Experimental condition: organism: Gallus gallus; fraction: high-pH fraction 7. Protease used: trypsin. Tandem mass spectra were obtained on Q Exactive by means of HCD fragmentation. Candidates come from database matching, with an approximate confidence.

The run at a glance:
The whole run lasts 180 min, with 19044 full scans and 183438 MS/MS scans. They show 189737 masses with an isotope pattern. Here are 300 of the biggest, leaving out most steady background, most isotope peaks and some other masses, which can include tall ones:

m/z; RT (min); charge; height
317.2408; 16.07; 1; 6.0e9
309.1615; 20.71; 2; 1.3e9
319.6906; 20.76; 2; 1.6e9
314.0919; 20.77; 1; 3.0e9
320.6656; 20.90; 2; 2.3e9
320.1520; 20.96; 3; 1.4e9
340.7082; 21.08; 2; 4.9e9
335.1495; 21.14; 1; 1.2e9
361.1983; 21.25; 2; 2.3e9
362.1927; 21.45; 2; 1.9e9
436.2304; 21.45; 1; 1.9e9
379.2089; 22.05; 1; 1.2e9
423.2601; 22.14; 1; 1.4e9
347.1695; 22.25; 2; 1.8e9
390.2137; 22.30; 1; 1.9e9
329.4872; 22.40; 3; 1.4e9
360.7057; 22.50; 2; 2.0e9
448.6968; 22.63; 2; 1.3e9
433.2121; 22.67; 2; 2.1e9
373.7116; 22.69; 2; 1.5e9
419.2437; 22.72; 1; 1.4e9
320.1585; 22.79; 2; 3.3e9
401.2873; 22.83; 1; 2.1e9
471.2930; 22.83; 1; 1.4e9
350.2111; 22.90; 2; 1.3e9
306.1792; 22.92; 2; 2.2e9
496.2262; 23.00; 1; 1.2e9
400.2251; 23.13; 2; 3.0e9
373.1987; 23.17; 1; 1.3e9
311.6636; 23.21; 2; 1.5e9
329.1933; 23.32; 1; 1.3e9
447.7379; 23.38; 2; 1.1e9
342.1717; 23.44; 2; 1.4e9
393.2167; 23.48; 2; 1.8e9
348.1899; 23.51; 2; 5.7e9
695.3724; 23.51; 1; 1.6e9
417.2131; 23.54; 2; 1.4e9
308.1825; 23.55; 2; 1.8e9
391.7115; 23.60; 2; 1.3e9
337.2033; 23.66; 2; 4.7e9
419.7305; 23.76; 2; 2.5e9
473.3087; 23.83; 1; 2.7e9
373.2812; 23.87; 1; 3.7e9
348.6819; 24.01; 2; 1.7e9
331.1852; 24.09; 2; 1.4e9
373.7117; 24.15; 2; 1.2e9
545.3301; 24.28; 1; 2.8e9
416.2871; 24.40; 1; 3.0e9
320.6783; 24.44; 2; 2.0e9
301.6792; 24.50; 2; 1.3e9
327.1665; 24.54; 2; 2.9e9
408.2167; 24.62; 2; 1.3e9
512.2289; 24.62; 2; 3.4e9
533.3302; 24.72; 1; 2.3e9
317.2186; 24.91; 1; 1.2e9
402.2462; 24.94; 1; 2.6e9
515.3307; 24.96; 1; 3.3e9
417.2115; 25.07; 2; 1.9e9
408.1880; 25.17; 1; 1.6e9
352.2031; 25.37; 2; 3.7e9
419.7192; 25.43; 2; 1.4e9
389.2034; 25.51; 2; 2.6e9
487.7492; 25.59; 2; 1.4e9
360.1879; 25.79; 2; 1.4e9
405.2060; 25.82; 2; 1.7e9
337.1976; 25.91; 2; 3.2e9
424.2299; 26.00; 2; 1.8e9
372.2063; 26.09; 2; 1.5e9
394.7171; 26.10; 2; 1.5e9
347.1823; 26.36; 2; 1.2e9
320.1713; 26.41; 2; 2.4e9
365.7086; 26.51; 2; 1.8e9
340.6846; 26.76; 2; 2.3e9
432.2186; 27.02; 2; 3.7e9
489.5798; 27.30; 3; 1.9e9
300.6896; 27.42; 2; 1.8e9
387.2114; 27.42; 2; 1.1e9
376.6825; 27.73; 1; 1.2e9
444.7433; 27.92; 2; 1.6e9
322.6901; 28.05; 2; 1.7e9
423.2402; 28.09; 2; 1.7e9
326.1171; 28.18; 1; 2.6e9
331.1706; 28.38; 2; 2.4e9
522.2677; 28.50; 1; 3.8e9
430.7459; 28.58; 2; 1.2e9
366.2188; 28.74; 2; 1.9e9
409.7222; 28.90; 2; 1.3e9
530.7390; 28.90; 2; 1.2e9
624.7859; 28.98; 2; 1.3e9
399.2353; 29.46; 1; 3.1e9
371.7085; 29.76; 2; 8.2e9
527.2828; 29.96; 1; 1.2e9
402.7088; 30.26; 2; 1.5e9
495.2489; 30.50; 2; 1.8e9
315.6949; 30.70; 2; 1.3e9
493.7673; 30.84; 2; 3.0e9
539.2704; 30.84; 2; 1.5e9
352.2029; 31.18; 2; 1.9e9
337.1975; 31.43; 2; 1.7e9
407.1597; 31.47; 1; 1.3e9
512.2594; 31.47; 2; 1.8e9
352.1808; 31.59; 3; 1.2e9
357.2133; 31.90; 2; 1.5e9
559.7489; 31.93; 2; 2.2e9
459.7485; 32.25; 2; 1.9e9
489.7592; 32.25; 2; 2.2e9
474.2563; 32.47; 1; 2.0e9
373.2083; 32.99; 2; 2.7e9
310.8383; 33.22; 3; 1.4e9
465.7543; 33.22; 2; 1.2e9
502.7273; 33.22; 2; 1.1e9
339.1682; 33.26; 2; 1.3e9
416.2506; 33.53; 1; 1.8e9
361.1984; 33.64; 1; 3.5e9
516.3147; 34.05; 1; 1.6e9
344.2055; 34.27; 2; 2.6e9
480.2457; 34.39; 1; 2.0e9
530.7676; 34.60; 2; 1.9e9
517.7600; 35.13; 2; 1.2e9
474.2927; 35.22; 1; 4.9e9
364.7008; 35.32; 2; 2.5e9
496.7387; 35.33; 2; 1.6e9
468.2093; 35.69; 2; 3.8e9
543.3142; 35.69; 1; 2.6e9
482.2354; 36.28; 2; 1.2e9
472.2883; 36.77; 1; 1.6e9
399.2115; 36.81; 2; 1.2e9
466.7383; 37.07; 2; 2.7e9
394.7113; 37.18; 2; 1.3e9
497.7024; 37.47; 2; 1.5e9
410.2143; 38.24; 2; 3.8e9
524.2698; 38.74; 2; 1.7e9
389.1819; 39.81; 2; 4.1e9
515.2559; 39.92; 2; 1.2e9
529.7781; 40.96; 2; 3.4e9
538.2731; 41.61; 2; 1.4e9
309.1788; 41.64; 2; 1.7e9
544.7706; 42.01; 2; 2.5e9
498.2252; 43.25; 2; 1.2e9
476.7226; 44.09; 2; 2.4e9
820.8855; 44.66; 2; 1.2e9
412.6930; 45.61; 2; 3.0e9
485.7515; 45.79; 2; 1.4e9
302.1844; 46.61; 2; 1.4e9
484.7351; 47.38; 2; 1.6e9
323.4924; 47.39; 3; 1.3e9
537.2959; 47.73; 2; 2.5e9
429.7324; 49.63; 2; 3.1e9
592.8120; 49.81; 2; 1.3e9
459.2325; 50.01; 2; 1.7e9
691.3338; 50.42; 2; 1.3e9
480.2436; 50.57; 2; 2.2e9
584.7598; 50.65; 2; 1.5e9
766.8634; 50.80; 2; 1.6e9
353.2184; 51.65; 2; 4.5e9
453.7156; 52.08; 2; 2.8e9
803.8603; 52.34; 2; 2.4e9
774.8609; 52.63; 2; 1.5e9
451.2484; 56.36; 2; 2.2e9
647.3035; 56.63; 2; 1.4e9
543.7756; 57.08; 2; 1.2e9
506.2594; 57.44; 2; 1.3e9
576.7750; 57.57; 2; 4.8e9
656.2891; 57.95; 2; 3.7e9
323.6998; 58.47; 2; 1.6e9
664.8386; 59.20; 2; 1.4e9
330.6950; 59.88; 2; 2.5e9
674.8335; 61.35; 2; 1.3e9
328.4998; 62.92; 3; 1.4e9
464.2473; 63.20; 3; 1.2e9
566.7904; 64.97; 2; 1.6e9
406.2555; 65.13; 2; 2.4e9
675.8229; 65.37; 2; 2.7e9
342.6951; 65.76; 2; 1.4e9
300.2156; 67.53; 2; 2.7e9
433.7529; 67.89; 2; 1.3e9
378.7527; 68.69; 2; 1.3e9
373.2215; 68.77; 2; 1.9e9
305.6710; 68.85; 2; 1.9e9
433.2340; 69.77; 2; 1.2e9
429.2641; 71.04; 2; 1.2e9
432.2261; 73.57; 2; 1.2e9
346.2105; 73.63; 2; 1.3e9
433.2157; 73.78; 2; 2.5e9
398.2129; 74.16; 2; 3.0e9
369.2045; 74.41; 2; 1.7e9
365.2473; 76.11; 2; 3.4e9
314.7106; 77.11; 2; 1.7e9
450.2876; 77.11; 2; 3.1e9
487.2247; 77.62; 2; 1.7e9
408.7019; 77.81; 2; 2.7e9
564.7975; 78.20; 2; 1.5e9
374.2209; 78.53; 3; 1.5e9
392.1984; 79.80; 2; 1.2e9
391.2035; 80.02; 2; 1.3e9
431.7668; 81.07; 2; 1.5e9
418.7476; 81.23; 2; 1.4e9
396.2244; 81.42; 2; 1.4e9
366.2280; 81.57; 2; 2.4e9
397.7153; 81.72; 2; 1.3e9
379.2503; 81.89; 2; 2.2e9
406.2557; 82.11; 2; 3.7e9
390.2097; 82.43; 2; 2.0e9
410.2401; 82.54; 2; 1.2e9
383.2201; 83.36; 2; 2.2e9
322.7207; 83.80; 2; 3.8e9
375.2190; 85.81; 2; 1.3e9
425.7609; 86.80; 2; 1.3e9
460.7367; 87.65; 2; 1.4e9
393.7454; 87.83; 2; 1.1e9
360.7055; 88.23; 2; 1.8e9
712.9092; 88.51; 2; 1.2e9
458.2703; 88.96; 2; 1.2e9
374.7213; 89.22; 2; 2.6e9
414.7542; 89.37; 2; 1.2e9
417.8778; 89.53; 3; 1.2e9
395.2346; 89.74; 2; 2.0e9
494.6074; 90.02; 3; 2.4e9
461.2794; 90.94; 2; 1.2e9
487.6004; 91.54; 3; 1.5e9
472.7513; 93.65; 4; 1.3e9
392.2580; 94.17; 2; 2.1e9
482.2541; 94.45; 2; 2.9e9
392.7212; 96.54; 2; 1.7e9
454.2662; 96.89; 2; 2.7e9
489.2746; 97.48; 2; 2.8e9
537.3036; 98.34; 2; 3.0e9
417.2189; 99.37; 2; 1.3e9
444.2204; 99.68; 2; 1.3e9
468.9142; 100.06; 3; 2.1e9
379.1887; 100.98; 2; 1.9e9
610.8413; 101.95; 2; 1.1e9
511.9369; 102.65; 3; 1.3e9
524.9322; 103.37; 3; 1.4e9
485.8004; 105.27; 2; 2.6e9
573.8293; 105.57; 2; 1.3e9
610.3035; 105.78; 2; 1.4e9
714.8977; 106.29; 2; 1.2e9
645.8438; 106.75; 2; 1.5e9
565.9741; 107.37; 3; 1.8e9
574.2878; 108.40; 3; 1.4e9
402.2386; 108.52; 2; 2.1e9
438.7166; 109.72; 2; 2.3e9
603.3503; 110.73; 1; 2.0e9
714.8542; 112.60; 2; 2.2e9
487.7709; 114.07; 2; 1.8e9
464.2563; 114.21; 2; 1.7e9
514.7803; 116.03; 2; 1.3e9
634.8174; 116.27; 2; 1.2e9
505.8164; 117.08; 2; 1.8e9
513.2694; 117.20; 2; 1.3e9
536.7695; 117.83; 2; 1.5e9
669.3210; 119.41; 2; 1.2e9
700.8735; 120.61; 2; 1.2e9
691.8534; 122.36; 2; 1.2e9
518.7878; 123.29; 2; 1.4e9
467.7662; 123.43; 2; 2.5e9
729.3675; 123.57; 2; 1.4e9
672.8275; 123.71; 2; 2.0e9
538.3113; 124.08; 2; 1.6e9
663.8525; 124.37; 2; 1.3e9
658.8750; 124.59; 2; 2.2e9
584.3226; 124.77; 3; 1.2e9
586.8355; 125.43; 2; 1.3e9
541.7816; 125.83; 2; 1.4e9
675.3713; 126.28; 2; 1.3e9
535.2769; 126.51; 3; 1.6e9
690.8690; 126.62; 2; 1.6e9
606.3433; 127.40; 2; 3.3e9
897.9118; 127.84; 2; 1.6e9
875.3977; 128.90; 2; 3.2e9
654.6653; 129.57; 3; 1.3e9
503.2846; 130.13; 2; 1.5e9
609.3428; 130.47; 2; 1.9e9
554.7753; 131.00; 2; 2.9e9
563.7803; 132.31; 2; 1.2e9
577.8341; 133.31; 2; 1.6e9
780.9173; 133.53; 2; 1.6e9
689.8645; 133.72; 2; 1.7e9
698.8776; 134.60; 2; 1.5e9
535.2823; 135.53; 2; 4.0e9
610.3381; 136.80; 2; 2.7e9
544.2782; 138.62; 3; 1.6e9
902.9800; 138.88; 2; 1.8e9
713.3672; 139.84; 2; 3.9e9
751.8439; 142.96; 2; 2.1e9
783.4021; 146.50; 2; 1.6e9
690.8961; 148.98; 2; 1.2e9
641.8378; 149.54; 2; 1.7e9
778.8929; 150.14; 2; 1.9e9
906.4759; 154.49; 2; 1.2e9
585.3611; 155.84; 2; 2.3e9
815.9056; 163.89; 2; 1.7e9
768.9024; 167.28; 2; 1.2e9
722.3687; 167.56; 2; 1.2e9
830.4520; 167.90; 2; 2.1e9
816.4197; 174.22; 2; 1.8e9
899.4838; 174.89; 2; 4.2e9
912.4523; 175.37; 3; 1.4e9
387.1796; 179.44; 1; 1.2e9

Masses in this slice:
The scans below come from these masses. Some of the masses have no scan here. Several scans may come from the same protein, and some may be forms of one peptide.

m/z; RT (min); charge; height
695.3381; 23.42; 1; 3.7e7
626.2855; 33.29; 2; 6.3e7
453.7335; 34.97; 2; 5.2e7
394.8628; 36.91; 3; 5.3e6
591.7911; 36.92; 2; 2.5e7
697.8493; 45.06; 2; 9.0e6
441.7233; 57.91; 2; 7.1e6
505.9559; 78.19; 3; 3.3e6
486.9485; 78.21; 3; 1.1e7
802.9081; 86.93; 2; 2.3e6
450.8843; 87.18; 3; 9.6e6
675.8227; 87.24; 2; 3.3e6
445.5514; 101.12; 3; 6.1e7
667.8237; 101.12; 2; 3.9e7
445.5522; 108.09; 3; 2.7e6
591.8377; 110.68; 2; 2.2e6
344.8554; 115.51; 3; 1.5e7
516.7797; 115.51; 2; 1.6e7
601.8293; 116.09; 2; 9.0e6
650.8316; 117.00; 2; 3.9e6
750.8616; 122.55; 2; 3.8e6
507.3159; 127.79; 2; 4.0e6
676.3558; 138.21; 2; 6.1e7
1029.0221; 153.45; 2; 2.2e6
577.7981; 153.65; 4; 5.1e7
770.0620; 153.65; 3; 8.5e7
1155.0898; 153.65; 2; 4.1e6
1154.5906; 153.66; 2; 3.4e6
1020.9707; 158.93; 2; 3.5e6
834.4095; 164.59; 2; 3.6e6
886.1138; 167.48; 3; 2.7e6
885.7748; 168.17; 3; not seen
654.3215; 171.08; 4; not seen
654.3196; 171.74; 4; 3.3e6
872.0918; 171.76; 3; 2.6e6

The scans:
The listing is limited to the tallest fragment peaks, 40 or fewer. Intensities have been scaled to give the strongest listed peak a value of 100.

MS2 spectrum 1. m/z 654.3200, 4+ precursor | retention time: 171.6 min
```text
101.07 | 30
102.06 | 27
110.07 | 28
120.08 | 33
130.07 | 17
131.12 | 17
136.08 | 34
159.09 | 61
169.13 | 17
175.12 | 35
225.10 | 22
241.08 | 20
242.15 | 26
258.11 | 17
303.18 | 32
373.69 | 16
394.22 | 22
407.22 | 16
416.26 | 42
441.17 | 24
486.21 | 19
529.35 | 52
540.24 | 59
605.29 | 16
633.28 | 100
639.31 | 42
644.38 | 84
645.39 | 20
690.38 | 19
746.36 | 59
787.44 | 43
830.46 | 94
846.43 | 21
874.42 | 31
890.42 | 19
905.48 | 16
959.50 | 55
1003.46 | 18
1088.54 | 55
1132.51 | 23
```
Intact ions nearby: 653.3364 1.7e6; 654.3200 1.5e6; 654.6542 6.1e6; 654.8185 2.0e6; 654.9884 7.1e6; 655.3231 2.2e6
Candidate peptides:
  SHTDVVPVFEEHWTYPPFEAVK | 0.90
Marked peaks: imm E 102.06, imm H 110.07, imm F 120.08, imm Y 136.08, imm W 159.09, b2 225.10, y7++ 394.22, b4 441.17, b5 540.24, b6 639.31, y6 690.38, y7 787.44, y14++ 890.42

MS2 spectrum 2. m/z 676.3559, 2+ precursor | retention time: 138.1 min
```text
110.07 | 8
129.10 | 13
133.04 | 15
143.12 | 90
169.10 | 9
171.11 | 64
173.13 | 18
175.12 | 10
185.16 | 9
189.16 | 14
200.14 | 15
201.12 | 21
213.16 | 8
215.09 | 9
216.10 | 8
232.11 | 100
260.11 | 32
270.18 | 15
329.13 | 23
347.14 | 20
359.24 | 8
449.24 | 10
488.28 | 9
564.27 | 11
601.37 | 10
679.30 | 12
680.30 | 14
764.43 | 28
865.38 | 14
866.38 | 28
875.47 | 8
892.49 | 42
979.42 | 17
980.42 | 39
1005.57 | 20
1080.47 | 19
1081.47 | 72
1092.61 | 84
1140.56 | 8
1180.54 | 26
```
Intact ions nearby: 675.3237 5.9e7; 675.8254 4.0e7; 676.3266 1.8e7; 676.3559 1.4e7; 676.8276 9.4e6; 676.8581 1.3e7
Candidate peptides:
  C[+57.0215]VSIQYLEAIR | 0.99
Marked peaks: a1 133.04, internal SI-CO 173.13, y1 175.12, internal SI 201.12, a2 232.11, b2 260.11, b3-H2O 329.13, b3 347.14, y3 359.24, y4 488.28, y5 601.37, y6 764.43, y7-NH3 875.47, y7 892.49, y8 1005.57, y9 1092.61

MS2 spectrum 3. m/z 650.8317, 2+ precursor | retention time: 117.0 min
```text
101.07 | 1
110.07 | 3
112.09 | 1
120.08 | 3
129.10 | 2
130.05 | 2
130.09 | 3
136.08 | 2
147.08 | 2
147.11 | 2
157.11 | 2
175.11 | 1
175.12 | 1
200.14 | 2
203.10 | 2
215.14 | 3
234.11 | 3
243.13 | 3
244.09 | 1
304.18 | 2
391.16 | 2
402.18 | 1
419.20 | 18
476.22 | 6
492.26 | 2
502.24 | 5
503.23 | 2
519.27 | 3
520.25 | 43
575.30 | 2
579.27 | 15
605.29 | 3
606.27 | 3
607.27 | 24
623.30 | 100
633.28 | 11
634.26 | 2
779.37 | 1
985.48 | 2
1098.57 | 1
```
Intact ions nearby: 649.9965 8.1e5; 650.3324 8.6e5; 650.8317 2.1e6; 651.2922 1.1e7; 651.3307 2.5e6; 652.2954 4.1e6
Candidate peptides:
  TTIEAIHGLMSQ | 0.45
Marked peaks: imm Q 101.07, imm H 110.07, y1-NH3 130.05, y1 147.08, a2 175.11, b2 203.10, y2 234.11, y9 985.48, y10 1098.57

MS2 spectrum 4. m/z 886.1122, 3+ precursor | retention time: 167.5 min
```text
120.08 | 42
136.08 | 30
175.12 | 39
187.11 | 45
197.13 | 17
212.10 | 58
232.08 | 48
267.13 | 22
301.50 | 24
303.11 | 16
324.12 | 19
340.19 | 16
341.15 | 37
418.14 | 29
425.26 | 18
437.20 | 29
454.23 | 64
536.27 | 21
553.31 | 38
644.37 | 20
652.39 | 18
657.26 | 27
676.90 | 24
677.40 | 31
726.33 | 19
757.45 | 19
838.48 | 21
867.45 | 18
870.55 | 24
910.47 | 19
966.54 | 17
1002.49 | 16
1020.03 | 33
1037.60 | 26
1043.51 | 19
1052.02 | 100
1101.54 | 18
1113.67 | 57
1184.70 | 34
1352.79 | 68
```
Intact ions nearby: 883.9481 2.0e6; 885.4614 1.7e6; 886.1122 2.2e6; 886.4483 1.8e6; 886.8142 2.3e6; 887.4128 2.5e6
Candidate peptides:
  NPELVPQNYM[+15.9949]TDSLAQSVVQHLR selected as M+1 | 0.90
Marked peaks: imm Y 136.08, y1 175.12, internal SV 187.11, internal VP 197.13, b2 212.10, b3-NH3 324.12, internal PEL 340.19, b3 341.15, y3 425.26, b4-NH3 437.20, b4 454.23, b5-NH3 536.27, b5 553.31, y5 652.39, y7 838.48, y8 966.54, y18-CH4SO++ 1020.03, y9 1037.60, y18-NH3++ 1043.51, y18++ 1052.02, y19++ 1101.54

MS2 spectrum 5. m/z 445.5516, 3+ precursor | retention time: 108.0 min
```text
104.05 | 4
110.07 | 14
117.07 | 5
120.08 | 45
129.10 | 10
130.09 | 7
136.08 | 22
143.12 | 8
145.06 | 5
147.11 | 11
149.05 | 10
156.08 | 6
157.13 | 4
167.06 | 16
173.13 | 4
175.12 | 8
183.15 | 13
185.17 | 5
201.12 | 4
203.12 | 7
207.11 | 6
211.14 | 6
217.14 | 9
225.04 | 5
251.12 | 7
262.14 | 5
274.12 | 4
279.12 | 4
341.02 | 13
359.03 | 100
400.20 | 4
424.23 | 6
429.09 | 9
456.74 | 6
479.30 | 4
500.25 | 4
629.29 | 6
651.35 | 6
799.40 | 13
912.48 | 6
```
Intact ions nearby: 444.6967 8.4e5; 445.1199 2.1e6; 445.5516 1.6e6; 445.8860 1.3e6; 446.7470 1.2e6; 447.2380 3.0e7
Candidate peptides:
  GSFMLGLETHDK | 0.99
Marked peaks: imm M 104.05, imm H 110.07, a2 117.07, imm F 120.08, y1-H2O 129.10, y1-NH3 130.09, b2 145.06, y1 147.11, y2 262.14, b3-H2O 274.12, y7++ 400.20, y8++ 456.74, y4 500.25, y5 629.29, y7 799.40, y8 912.48

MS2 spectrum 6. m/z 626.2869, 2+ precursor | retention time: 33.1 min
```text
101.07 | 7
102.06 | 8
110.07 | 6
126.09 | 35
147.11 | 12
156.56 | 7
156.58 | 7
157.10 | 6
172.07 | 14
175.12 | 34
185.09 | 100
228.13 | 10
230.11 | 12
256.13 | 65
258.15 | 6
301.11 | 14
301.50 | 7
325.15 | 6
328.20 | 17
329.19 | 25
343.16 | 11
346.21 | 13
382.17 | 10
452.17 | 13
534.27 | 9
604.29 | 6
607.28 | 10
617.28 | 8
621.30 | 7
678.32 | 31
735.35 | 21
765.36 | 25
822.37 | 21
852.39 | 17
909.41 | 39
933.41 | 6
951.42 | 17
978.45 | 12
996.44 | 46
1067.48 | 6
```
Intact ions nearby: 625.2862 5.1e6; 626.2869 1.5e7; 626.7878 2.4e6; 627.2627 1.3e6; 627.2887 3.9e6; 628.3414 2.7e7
Candidate peptides:
  [+42.0106]-AAASGSSGSGMAQK | 0.99
Marked peaks: imm Q 101.07, y1 147.11, a2 157.10, b2 185.09, a3 228.13, internal AAS 230.11, b3 256.13, y2-NH3 258.15, b4-H2O 325.15, y3-H2O 328.20, b4 343.16, y3 346.21, b5-H2O 382.17, y5 534.27, precursor-H2O++ 617.28, y6 621.30, y7 678.32, y8 765.36, y9 852.39, y10 909.41, y11 996.44, y12 1067.48

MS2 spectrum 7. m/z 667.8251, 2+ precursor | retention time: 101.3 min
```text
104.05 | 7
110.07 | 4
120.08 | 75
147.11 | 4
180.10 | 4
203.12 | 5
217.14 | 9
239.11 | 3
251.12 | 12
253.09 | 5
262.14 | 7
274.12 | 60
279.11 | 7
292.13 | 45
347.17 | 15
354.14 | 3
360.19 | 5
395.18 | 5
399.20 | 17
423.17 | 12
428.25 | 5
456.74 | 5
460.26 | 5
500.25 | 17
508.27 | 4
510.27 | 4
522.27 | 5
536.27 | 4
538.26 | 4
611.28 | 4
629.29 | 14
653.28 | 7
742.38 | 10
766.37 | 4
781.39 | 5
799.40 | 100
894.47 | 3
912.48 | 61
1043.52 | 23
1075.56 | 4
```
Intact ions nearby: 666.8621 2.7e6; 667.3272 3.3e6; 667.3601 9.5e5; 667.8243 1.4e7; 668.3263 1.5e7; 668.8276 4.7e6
The same neutral mass as scan 5, in a different charge state, but 7 min earlier. Shared peaks include scan 5's y1, y2, y4, y5, y7, y8 and y8++.
Candidate peptides:
  GSFMLGLETHDK | 0.99
Marked peaks: imm M 104.05, imm H 110.07, imm F 120.08, y1 147.11, internal TH 239.11, internal HD 253.09, y2 262.14, b3-H2O 274.12, b3 292.13, internal THD 354.14, a4 395.18, y3 399.20, b4 423.17, y8++ 456.74, y4 500.25, y9++ 522.27, y5-H2O 611.28, y5 629.29, y6 742.38, y7-H2O 781.39, y7 799.40, y8-H2O 894.47, y8 912.48, y9 1043.52

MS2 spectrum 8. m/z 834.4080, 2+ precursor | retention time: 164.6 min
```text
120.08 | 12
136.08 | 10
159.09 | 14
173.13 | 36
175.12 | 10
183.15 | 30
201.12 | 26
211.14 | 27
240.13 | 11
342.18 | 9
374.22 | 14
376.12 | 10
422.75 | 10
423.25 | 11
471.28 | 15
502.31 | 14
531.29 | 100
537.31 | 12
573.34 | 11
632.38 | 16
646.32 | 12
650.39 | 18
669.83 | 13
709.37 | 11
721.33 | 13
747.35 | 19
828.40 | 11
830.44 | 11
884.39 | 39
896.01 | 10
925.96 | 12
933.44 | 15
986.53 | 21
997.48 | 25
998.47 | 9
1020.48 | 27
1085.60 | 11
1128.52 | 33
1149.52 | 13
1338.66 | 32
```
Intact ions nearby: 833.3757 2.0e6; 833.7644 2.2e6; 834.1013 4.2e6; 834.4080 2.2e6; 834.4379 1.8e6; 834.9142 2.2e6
Candidate peptides:
  SIEPIMLYQDMTAR | 0.99
Marked peaks: imm Y 136.08, a2 173.13, y1 175.12, b2 201.12, internal PIM 342.18, y11++ 669.83, y6 721.33, y7 884.39, y8 997.48, y9 1128.52, y11 1338.66

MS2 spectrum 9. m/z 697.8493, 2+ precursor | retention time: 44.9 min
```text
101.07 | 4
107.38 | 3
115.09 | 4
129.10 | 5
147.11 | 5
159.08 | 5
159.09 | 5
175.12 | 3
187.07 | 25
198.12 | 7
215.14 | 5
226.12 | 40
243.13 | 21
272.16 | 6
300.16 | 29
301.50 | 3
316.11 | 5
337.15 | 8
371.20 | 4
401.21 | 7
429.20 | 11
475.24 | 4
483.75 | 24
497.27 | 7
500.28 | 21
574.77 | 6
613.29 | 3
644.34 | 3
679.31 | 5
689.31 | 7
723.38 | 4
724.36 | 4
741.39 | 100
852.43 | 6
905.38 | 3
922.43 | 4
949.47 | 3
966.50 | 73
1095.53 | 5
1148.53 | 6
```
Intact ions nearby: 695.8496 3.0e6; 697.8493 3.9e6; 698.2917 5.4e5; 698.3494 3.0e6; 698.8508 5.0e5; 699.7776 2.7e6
Candidate peptides:
  GELEPQPGSPQQK | 0.99
Marked peaks: imm Q 101.07, y1-H2O 129.10, y1 147.11, a2 159.08, b2 187.07, internal PQ-CO 198.12, internal EL-CO 215.14, internal PQ 226.12, internal EL 243.13, a3 272.16, b3 300.16, y7++ 371.20, a4 401.21, b4 429.20, y9-NH3++ 475.24, y9++ 483.75, y4 500.28, y6 644.34, y7-H2O 723.38, y7-NH3 724.36, y7 741.39, y8-NH3 852.43, y9-NH3 949.47, y9 966.50

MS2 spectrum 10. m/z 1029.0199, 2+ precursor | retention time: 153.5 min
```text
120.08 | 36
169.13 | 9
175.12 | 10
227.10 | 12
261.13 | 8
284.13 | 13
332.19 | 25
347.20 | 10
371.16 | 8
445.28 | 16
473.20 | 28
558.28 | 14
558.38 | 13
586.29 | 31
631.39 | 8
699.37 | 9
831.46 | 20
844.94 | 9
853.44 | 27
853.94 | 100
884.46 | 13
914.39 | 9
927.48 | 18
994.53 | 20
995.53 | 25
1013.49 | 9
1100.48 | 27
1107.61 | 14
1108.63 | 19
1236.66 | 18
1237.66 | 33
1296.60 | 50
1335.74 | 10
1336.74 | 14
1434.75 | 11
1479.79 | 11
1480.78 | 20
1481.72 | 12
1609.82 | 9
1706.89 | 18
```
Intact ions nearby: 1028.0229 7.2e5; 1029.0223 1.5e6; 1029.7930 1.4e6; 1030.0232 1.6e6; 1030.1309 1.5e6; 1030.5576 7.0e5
Candidate peptides:
  FGFPEGSVELYAEK[+57.0215]VATR | 0.70
Marked peaks: imm F 120.08, y1 175.12, internal PEG 284.13, y3 347.20, internal PEGS 371.16, y5 631.39, y7 831.46, y15-NH3++ 844.94, y15++ 853.44, y8 994.53, y8 M+1 995.53, y9 1107.61, y10 1236.66, y11 1335.74, y11 M+1 1336.74, y13 1479.79

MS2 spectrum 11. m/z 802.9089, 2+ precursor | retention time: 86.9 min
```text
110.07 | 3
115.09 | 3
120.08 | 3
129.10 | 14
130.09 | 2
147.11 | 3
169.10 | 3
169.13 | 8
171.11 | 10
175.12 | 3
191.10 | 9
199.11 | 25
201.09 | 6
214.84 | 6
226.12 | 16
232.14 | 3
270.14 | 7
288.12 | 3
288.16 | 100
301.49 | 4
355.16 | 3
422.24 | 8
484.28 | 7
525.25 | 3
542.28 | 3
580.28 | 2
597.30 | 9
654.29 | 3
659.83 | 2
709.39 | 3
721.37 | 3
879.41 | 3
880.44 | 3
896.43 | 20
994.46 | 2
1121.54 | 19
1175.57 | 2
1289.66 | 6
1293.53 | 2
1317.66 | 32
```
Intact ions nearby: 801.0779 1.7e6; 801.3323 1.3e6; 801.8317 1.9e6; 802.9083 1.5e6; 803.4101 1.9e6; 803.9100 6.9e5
Candidate peptides:
  GGKPEQPAMPQPVPTA | 0.90
Marked peaks: internal PA 169.10, internal PT-CO 171.11, y2 191.10, internal PT 199.11, b3-NH3 226.12, y3-H2O 270.14, y3 288.16, internal PEQ 355.16, internal PQPV 422.24, y5 484.28, internal PAMPQ 525.25, b6-NH3 580.28, b6 597.30, internal PEQPAM 654.29, y7 709.39, b9-NH3 879.41, b9 896.43, b11 1121.54, a13 1289.66, b13 1317.66

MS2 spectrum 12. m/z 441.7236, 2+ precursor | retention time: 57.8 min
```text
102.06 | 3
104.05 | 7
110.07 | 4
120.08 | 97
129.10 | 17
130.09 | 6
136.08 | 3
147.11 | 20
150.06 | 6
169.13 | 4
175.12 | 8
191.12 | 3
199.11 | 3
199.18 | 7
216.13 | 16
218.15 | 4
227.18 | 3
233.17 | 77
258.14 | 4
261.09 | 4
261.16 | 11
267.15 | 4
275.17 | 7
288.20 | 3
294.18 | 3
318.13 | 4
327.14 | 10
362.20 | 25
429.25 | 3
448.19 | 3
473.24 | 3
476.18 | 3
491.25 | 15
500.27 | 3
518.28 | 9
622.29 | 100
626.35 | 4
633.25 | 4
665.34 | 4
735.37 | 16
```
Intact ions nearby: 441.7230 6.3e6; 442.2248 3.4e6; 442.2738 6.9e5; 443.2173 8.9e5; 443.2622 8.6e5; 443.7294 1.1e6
Candidate peptides:
  FIMESGAK | 0.99
Marked peaks: imm E 102.06, imm M 104.05, imm F 120.08, y1-H2O 129.10, y1-NH3 130.09, y1 147.11, y2 218.15, a2 233.17, y3-NH3 258.14, internal ME 261.09, b2 261.16, y3 275.17, y4 362.20, y5-H2O 473.24, y5 491.25, y6 622.29, y7 735.37

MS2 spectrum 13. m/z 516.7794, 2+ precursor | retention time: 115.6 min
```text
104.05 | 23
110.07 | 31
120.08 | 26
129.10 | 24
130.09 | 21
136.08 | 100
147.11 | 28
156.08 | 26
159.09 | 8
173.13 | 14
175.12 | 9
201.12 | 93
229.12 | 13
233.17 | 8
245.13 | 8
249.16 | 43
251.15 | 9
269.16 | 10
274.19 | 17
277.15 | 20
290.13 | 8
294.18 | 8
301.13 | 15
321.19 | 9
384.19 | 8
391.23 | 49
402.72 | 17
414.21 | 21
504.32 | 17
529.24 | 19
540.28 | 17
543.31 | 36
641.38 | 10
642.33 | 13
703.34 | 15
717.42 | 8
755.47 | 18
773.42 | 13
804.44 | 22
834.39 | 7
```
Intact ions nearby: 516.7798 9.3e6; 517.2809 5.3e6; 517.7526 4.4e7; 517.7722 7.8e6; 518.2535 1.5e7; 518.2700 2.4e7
Candidate peptides:
  DIYHLPFK | 0.99
Marked peaks: imm H 110.07, imm F 120.08, y1-H2O 129.10, y1-NH3 130.09, imm Y 136.08, y1 147.11, a2 201.12, b2 229.12, internal PF 245.13, internal HL 251.15, y2-NH3 277.15, y2 294.18, internal YH 301.13, y5++ 321.19, y3 391.23, y6++ 402.72, internal IYH 414.21, y4 504.32, b4 529.24, y5 641.38, b5 642.33, y6 804.44

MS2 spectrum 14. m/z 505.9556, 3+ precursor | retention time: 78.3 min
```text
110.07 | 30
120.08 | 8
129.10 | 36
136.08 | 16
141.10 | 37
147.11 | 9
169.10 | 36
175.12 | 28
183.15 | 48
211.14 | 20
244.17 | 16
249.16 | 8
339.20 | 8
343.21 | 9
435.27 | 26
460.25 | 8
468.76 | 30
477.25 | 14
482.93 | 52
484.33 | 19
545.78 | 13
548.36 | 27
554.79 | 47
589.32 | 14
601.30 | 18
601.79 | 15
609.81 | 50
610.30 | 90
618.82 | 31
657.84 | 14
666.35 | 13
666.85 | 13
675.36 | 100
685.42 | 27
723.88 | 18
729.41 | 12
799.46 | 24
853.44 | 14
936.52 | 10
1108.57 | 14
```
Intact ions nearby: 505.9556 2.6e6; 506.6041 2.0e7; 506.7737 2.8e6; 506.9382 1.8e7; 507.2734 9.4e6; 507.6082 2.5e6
Candidate peptides:
  KPLPDHVSIVE[+57.0215]PK | 0.30
  KPLPDH[+57.0215]VSIVEPK | 0.05
Positional isomers that this scan does not fully resolve.
Marked peaks under the best match: imm H 110.07, y1-H2O 129.10, y1 147.11, y2 244.17, y10++ 589.32, y6 729.41

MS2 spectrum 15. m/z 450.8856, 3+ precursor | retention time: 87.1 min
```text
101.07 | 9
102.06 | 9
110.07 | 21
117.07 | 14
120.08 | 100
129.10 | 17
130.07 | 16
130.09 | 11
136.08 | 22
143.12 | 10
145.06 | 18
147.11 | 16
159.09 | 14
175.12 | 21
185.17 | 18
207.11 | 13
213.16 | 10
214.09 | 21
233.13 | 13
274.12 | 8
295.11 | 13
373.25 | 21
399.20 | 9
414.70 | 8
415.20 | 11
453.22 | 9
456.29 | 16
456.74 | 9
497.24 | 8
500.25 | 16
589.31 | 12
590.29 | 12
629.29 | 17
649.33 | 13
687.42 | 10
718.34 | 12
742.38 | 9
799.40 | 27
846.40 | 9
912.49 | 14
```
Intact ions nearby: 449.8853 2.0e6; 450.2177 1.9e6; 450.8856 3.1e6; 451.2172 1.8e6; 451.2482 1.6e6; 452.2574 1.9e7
Compared with scan 7, this peptide measures about 16.00 Da heavier. The peaks in common include that scan's y1, y3, y4, y5, y6, y7, y8 and y8++.
Candidate peptides:
  GSFM[+15.9949]LGLETHDK | 0.99
Marked peaks: imm E 102.06, imm H 110.07, a2 117.07, imm F 120.08, y1-H2O 129.10, y1-NH3 130.09, b2 145.06, y1 147.11, b3-H2O 274.12, internal FM[+15.9949] 295.11, y3 399.20, y8++ 456.74, y4 500.25, y5 629.29, y6 742.38, y7 799.40, y8 912.49

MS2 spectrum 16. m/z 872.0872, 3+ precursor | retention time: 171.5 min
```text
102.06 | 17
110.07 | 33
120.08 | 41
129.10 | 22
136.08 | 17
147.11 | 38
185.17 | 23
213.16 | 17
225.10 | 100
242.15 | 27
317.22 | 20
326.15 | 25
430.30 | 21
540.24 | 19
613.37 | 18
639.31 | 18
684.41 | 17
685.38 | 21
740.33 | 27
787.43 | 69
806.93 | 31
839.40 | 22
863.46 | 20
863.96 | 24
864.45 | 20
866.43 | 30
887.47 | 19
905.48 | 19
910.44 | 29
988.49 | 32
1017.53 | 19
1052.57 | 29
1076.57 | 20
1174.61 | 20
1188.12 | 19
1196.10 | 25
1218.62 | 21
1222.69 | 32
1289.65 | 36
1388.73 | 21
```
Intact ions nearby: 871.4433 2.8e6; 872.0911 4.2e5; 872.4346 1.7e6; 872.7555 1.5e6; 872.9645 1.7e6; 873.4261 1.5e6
Same neutral mass as scan 1, in a different charge state and at about the same time. The peaks in common include scan 1's b2, b5, b6 and y7.
Candidate peptides:
  SHTDVVPVFEEHWTYPPFEAVK | 0.90
Marked peaks: imm E 102.06, imm H 110.07, imm F 120.08, y1-H2O 129.10, imm Y 136.08, y1 147.11, b2 225.10, y3 317.22, b3 326.15, b5 540.24, b6 639.31, y7 787.43, precursor-NH3+++ 866.43, y16++ 988.49

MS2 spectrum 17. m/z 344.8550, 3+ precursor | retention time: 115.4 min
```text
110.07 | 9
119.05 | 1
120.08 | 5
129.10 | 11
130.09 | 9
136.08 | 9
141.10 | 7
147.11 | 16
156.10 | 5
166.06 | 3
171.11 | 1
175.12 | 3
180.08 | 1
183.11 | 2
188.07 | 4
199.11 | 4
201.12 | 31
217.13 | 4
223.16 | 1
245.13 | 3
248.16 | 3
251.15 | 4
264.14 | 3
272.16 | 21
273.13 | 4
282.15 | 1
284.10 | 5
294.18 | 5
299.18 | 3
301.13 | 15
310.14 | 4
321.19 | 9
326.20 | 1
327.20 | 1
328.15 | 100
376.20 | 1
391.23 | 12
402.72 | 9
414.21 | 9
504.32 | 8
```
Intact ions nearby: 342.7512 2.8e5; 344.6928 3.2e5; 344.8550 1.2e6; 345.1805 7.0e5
The same neutral mass as scan 13, at another charge and at about the same time. The peaks in common include scan 13's y1, y2, y3, y4, y5++ and y6++.
Candidate peptides:
  DIYHLPFK | 0.99
Marked peaks: imm H 110.07, imm F 120.08, y1-H2O 129.10, y1-NH3 130.09, imm Y 136.08, y1 147.11, a2 201.12, y2 294.18, y5++ 321.19, y3 391.23, y6++ 402.72, internal IYH 414.21, y4 504.32

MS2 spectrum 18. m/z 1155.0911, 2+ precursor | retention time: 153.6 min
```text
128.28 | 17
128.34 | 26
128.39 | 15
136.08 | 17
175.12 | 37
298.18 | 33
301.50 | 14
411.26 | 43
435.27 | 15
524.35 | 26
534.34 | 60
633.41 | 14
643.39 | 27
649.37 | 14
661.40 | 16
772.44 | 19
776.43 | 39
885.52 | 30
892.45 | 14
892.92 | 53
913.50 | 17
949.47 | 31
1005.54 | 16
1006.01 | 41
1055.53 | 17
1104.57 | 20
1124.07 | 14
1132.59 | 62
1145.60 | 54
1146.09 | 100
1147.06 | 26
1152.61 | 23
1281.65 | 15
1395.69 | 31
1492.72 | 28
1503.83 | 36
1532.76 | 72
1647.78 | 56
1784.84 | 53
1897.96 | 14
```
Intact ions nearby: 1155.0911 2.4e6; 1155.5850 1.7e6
Candidate peptides:
  TPVLLHDHNEFLNEDVFLR selected as M+1 | 0.99
Marked peaks: y1 175.12, b3 298.18, b4 411.26, y3 435.27, b5 524.35, y4 534.34, a6 633.41, b6-H2O 643.39, y5 649.37, b6 661.40, b7 776.43, y7 892.45, y14++ 892.92, b8 913.50, y15++ 949.47, y8 1005.54, y16++ 1006.01, y17++ 1055.53, precursor-H2O++ 1145.60, precursor-NH3++ 1146.09, y9 1152.61, y10 1281.65, y11 1395.69, y12 1532.76, y13 1647.78, y14 1784.84

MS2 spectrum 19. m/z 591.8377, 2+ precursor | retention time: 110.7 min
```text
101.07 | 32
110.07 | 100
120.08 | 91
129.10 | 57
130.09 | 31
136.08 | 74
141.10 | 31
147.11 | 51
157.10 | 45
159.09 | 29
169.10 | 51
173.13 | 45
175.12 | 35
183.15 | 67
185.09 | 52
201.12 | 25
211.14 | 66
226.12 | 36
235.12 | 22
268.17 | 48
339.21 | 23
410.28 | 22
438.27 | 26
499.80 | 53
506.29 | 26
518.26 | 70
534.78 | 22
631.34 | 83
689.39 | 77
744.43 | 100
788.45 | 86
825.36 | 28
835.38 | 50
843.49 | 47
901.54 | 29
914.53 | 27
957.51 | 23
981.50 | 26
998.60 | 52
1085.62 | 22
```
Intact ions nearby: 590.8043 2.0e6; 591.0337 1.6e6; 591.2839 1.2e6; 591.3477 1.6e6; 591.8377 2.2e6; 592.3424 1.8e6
Candidate peptides:
  PSPLVTAALEGK | 0.75
  SPPIVDVGTIGK | 0.20
Another sequence also explains some of the peaks.
Marked peaks under the best match: y1-H2O 129.10, y1-NH3 130.09, y1 147.11, a2 157.10, b2 185.09, y10++ 499.80, y7 689.39, y8 788.45, y9 901.54, y10 998.60, y11 1085.62

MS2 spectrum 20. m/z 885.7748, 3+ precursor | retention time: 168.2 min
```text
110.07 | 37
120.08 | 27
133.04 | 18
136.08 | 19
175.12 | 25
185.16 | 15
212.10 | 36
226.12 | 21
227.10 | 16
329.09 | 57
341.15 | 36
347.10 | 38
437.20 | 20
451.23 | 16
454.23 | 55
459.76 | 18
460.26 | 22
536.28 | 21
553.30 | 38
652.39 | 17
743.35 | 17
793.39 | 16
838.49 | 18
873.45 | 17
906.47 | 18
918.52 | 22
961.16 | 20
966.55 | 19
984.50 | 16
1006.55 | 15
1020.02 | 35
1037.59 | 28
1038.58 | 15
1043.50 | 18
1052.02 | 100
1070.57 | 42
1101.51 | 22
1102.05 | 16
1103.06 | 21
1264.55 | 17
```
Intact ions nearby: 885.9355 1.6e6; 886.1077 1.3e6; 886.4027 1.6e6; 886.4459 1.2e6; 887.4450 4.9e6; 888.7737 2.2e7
Candidate peptides:
  NPELVPQNYM[+15.9949]TDSLAQSVVQHLR | 0.90
Marked peaks: imm H 110.07, imm Y 136.08, y1 175.12, b2 212.10, internal PQ 226.12, internal PE 227.10, b3 341.15, b4-NH3 437.20, b4 454.23, b5-NH3 536.28, b5 553.30, y5 652.39, y7 838.49, y15-H2O++ 873.45, y8 966.55, y18-CH4SO++ 1020.02, y9 1037.59, y18-NH3++ 1043.50, y18++ 1052.02

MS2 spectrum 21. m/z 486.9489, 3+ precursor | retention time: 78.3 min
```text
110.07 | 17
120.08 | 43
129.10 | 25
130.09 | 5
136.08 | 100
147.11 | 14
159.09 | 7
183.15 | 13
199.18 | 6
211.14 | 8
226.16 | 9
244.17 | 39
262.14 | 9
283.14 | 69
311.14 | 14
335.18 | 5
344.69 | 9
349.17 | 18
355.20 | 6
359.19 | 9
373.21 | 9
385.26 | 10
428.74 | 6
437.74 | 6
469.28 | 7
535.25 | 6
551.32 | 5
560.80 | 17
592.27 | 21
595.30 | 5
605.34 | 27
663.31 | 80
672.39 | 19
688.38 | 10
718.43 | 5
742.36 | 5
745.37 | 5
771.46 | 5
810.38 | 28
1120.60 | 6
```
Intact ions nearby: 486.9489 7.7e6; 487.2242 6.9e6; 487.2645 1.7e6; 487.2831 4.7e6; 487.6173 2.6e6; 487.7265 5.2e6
Candidate peptides:
  KPLPDHVSIVEPK | 0.99
Marked peaks: imm H 110.07, y1-H2O 129.10, y1-NH3 130.09, y1 147.11, b2 226.16, y2 244.17, b6++ 344.69, y3-H2O 355.20, y3 373.21, b8-H2O++ 428.74, b8++ 437.74, b5 551.32, y10++ 560.80, y6 672.39, b6 688.38, y7 771.46, y10 1120.60
Further peaks fit a co-eluting peptide: YFAGWSDK [z=2] - y2 262.14, b2 311.14, y3 349.17, y4 535.25, y5 592.27, y6 663.31, y7 810.38

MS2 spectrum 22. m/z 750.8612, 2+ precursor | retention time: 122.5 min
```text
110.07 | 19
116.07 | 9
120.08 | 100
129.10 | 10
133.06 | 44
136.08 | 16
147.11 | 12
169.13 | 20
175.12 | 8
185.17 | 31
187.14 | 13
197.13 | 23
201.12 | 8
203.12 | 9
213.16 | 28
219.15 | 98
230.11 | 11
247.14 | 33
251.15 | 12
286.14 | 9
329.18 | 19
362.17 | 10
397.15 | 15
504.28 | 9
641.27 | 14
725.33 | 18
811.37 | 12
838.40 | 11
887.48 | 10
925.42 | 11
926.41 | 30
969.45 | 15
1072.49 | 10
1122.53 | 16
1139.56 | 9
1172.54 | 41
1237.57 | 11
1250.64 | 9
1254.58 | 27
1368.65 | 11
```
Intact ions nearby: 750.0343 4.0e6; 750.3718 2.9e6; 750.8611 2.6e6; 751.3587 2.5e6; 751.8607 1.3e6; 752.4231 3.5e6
Candidate peptides:
  FVDGLMIHSGDPVN | 0.99
Marked peaks: imm H 110.07, imm F 120.08, y1 133.06, internal PV-CO 169.13, internal PV 197.13, a2 219.15, b2 247.14, internal IH 251.15, internal DGL 286.14, y3 329.18, b3 362.17, internal HSGD 397.15, y7 725.33, y9 969.45, y11-NH3 1122.53, y11 1139.56, b11 1172.54, y12 1254.58

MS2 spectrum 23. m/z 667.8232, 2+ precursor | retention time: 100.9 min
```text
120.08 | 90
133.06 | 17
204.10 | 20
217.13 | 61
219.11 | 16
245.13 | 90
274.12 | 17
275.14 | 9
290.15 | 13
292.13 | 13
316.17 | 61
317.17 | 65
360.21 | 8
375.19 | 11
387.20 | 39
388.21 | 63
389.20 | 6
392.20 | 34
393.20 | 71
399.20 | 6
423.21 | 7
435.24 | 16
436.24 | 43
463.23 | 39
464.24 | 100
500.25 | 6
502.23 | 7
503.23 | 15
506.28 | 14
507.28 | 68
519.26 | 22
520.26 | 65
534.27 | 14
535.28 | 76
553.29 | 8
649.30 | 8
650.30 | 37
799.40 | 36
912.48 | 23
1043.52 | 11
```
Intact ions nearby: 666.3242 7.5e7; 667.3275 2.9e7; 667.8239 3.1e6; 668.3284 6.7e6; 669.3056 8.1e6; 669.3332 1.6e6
The same neutral mass as scan 5, in a different charge state, but 7 min earlier. The peaks in common include that scan's y4, y7 and y8.
Candidate peptides:
  GSFMLGLETHDK | 0.90
Marked peaks: imm F 120.08, b3-H2O 274.12, b3 292.13, y3 399.20, y4 500.25, y7 799.40, y8 912.48, y9 1043.52

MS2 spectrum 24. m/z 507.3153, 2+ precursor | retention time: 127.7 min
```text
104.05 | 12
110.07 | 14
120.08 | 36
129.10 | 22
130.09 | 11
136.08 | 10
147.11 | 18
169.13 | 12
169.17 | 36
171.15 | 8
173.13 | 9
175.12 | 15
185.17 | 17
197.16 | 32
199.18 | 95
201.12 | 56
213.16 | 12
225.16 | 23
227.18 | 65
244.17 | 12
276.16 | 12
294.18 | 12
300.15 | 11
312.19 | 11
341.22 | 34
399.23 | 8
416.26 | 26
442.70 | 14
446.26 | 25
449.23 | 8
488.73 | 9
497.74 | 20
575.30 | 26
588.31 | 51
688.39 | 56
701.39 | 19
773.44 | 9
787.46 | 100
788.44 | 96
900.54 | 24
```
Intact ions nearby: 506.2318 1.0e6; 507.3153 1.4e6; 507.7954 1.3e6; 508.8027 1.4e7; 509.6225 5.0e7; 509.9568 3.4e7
Candidate peptides:
  ILVLEGLEK | 0.99
Marked peaks: y1-H2O 129.10, y1-NH3 130.09, y1 147.11, a2 199.18, b2 227.18, y2 276.16, internal LEG 300.15, internal VLEG 399.23, y4 446.26, y5 575.30, y6 688.39, y7 787.46, y8 900.54

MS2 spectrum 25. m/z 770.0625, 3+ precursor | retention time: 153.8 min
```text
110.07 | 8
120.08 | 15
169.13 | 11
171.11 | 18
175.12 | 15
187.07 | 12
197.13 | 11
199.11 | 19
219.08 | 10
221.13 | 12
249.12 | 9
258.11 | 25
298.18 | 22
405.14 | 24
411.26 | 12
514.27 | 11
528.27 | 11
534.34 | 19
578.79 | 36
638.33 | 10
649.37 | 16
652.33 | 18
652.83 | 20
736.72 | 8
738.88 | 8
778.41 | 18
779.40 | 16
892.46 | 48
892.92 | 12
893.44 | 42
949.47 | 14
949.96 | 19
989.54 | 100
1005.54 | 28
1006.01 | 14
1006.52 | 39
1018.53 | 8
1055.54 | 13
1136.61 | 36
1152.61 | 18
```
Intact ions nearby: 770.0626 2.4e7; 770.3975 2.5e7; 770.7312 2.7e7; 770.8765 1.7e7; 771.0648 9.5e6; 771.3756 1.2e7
Candidate peptides:
  TPVLLHDHNEFLNEDVFLR | 0.99
Marked peaks: imm H 110.07, imm F 120.08, internal PV-CO 169.13, a2 171.11, y1 175.12, internal PV 197.13, b2 199.11, b3 298.18, b4 411.26, b9++ 514.27, y4 534.34, b10++ 578.79, y5 649.37, b11++ 652.33, b11++ M+1 652.83, y6 778.41, y7 892.46, y14++ 892.92, y15++ 949.47, y15++ M+1 949.96, y8 1005.54, y16++ 1006.01, y17++ 1055.54, y9 1152.61
Further peaks fit a co-eluting peptide: DAAM[+15.9949]FPIQVEFTR [z=2] - b2 187.07, b3 258.11, b4 405.14, y6 779.40, y8 989.54, y9 1136.61

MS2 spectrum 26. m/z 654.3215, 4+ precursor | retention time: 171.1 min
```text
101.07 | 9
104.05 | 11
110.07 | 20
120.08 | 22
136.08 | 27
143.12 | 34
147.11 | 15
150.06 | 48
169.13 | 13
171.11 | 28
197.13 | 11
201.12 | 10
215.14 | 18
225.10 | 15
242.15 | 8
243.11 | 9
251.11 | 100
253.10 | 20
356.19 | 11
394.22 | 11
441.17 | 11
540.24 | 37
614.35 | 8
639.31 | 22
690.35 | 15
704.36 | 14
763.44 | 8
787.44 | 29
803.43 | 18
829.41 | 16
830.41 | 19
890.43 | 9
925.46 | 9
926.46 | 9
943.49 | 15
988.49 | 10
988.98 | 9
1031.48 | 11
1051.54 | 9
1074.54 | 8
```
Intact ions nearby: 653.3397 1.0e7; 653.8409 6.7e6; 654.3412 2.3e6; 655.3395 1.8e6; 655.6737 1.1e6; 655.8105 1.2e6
The same precursor as scan 1. Shared peaks include that scan's b2, b4, b5, b6, y7, y7++ and y14++.
Candidate peptides:
  SHTDVVPVFEEHWTYPPFEAVK | 0.90
Marked peaks: imm H 110.07, imm F 120.08, imm Y 136.08, y1 147.11, b2 225.10, y7++ 394.22, b4 441.17, b5 540.24, b6 639.31, y7 787.44, y14++ 890.43, y16++ 988.49, y9 1051.54

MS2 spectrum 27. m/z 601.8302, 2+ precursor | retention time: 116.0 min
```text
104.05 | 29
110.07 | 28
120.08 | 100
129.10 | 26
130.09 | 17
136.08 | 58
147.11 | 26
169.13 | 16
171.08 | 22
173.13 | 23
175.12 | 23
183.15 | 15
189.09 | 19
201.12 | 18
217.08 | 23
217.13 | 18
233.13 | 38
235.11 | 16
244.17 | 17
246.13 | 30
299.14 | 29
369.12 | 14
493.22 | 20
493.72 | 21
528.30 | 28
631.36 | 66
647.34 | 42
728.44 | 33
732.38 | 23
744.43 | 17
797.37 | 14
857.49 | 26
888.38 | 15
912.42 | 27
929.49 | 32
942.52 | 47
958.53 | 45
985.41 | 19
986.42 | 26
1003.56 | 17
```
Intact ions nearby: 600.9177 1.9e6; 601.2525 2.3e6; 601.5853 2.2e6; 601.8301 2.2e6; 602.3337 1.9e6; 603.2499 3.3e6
Candidate peptides:
  FPTEGLANVVR | 0.99
Marked peaks: imm F 120.08, y1 175.12, a2 217.13, y10++ 528.30, y7 728.44, y8 857.49, y9 958.53

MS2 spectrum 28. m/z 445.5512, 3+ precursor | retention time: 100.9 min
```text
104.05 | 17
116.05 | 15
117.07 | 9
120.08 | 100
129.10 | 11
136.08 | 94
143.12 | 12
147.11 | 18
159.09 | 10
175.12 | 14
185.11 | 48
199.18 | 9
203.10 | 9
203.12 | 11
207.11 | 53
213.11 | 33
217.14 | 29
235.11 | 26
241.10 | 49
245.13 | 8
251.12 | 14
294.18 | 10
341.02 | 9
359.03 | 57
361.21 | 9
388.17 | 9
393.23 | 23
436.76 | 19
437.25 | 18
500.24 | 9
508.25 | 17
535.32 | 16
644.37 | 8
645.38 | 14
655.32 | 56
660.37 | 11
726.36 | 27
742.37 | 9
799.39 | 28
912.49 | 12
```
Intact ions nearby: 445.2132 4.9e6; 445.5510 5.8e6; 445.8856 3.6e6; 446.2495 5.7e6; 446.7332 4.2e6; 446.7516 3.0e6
Same neutral mass as scan 23, at another charge and at about the same time. Shared peaks include scan 23's y4, y7 and y8.
Candidate peptides:
  GSFMLGLETHDK | 0.90
Marked peaks: imm M 104.05, a2 117.07, imm F 120.08, y1-H2O 129.10, y1 147.11, y4 500.24, y6 742.37, y7 799.39, y8 912.49

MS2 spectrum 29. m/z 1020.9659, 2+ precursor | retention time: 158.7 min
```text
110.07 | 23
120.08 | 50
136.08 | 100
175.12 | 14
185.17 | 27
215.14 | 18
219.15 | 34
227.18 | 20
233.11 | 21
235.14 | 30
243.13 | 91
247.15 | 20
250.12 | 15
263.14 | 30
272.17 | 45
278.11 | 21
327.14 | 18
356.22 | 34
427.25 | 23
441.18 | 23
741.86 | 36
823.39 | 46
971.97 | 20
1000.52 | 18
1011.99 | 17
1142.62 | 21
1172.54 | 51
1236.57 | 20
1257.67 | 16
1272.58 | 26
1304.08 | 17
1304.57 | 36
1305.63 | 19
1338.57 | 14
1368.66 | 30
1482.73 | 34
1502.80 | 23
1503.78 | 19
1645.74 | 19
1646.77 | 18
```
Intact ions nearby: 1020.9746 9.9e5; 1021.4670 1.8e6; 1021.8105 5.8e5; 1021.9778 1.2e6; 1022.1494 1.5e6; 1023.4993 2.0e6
Candidate peptides:
  FVDGLMIHSGDPVNYYVD | 0.75
Marked peaks: imm H 110.07, imm F 120.08, imm Y 136.08, a2 219.15, y2 233.11, internal YV-CO 235.14, b2 247.15, internal NY-CO 250.12, internal YV 263.14, internal NY 278.11, internal YY 327.14, internal NYY 441.18, b14++ 741.86, b15++ 823.39, b11 1172.54, b13 1368.66

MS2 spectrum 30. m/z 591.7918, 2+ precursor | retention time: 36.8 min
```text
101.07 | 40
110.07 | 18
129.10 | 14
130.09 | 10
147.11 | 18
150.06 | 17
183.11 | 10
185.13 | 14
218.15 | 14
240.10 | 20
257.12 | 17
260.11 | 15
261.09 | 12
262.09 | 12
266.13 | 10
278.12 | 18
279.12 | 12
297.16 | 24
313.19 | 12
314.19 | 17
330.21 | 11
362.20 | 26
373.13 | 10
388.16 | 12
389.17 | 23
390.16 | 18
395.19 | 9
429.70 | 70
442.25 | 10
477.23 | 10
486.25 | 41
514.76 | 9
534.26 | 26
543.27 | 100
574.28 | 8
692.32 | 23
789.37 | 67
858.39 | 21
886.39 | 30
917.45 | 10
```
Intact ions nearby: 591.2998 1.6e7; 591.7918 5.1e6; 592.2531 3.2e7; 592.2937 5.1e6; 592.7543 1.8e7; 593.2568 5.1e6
Candidate peptides:
  HQAVGELDDAK | 0.90
Marked peaks: imm Q 101.07, imm H 110.07, y1-H2O 129.10, y1-NH3 130.09, y1 147.11, y2 218.15, b2 266.13, y10-NH3++ 514.76, y9 917.45

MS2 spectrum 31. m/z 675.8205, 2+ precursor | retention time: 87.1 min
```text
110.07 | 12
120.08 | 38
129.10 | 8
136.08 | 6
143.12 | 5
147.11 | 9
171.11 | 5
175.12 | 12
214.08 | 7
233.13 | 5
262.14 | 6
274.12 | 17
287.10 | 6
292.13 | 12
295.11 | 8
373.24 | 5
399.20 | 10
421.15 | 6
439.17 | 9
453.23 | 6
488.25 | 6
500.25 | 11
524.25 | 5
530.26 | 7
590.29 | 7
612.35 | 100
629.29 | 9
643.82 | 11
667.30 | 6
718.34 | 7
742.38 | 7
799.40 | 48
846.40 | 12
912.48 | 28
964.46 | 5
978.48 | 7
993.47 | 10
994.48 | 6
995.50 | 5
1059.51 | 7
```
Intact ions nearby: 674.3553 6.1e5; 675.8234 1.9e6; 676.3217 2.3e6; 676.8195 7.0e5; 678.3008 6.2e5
Same neutral mass as scan 15, at another charge and at about the same time. Recurring here: scan 15's y1, y3, y4, y5, y6, y7 and y8.
Candidate peptides:
  GSFM[+15.9949]LGLETHDK | 0.99
Marked peaks: imm H 110.07, imm F 120.08, y1-H2O 129.10, internal LG-CO 143.12, y1 147.11, internal LG 171.11, y2 262.14, b3-H2O 274.12, b3 292.13, internal FM[+15.9949] 295.11, y3 399.20, b4-H2O 421.15, b4 439.17, b5-CH4SO 488.25, y4 500.25, y9++ 530.26, y5 629.29, precursor-CH4SO++ 643.82, y6 742.38, y7 799.40, y8 912.48, y9 1059.51

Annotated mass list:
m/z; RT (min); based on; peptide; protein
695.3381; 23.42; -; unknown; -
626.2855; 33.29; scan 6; [+42.0106]-AAASGSSGSGMAQK; COP9 signalosome complex subunit 5 (Q5ZLC3)
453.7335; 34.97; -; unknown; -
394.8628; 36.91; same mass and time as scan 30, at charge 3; HQAVGELDDAK; VWA8
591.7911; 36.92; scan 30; HQAVGELDDAK; VWA8
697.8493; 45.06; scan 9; GELEPQPGSPQQK; VWA8
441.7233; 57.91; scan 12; FIMESGAK; DNA-(apurinic or apyrimidinic site) lyase (Q5ZJC1)
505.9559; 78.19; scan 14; KPLPDHVSIVE[+57.0215]PK (only a guess); DNA-(apurinic or apyrimidinic site) lyase (Q5ZJC1), if the peptide is right
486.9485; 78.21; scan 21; KPLPDHVSIVEPK; DNA-(apurinic or apyrimidinic site) lyase (Q5ZJC1)
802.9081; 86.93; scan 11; GGKPEQPAMPQPVPTA; DNA-(apurinic or apyrimidinic site) lyase (Q5ZJC1)
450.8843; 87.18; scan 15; GSFM[+15.9949]LGLETHDK; COP9 signalosome complex subunit 5 (Q5ZLC3)
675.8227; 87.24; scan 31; GSFM[+15.9949]LGLETHDK; COP9 signalosome complex subunit 5 (Q5ZLC3)
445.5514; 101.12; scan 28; GSFMLGLETHDK; COP9 signalosome complex subunit 5 (Q5ZLC3)
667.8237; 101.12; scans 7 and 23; GSFMLGLETHDK; COP9 signalosome complex subunit 5 (Q5ZLC3)
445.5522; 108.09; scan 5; GSFMLGLETHDK; COP9 signalosome complex subunit 5 (Q5ZLC3)
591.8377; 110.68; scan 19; PSPLVTAALEGK (uncertain); VWA8, if the peptide is right
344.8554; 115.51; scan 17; DIYHLPFK; VWA8
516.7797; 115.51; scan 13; DIYHLPFK; VWA8
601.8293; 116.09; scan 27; FPTEGLANVVR; VWA8
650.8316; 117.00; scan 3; TTIEAIHGLMSQ (only a guess); COP9 signalosome complex subunit 5 (Q5ZLC3), if the peptide is right
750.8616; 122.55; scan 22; FVDGLMIHSGDPVN; DNA-(apurinic or apyrimidinic site) lyase (Q5ZJC1)
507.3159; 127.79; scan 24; ILVLEGLEK; VWA8
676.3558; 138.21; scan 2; C[+57.0215]VSIQYLEAIR; ACY1
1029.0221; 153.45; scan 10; FGFPEGSVELYAEK[+57.0215]VATR (uncertain); DNA-(apurinic or apyrimidinic site) lyase (Q5ZJC1), if the peptide is right
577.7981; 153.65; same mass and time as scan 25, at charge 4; TPVLLHDHNEFLNEDVFLR; ACY1
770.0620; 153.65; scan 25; TPVLLHDHNEFLNEDVFLR; ACY1
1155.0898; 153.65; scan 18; TPVLLHDHNEFLNEDVFLR selected as M+1; ACY1
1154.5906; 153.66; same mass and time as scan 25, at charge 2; TPVLLHDHNEFLNEDVFLR; ACY1
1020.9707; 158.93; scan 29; FVDGLMIHSGDPVNYYVD (uncertain); DNA-(apurinic or apyrimidinic site) lyase (Q5ZJC1), if the peptide is right
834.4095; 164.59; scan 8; SIEPIMLYQDMTAR; VWA8
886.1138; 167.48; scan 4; NPELVPQNYM[+15.9949]TDSLAQSVVQHLR selected as M+1; VWA8
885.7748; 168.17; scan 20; NPELVPQNYM[+15.9949]TDSLAQSVVQHLR; VWA8
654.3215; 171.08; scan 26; SHTDVVPVFEEHWTYPPFEAVK; ACY1
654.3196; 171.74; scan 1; SHTDVVPVFEEHWTYPPFEAVK; ACY1
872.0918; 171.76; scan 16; SHTDVVPVFEEHWTYPPFEAVK; ACY1

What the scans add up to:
- Scans 1, 2, 16, 18, 25 and 26: 3 peptides of N-acyl-aliphatic-L-amino acid amidohydrolase (ACY1, A0A8V1AGV2). These scans cover residues 84-105, 121-131 and 408-426 of its 448 residues.
- Scans 4, 8, 9, 13, 17, 20, 24, 27 and 30: 7 peptides of von Willebrand factor A domain-containing protein 8 (VWA8, A0A8V0XCZ9). These scans cover residues 66-88, 166-174, 259-266, 461-474, 984-994, 1673-1683 and 1699-1711 of its 1905 residues. Scan 19 may belong here too.
- Scans 5, 6, 7, 15, 23, 28 and 31: 2 peptides of COP9 signalosome complex subunit 5 (RCJMB04_6l21, Q5ZLC3). These scans cover residues 2-15 and 287-298 of its 338 residues. Scan 3 may belong here too.
- Scans 11, 12, 21 and 22: 4 peptides of DNA-(apurinic or apyrimidinic site) lyase (RCJMB04_19g1, Q5ZJC1). These scans cover residues 125-132, 152-165, 202-214 and 229-244 of its 244 residues. Scans 10, 14 and 29 may belong here too.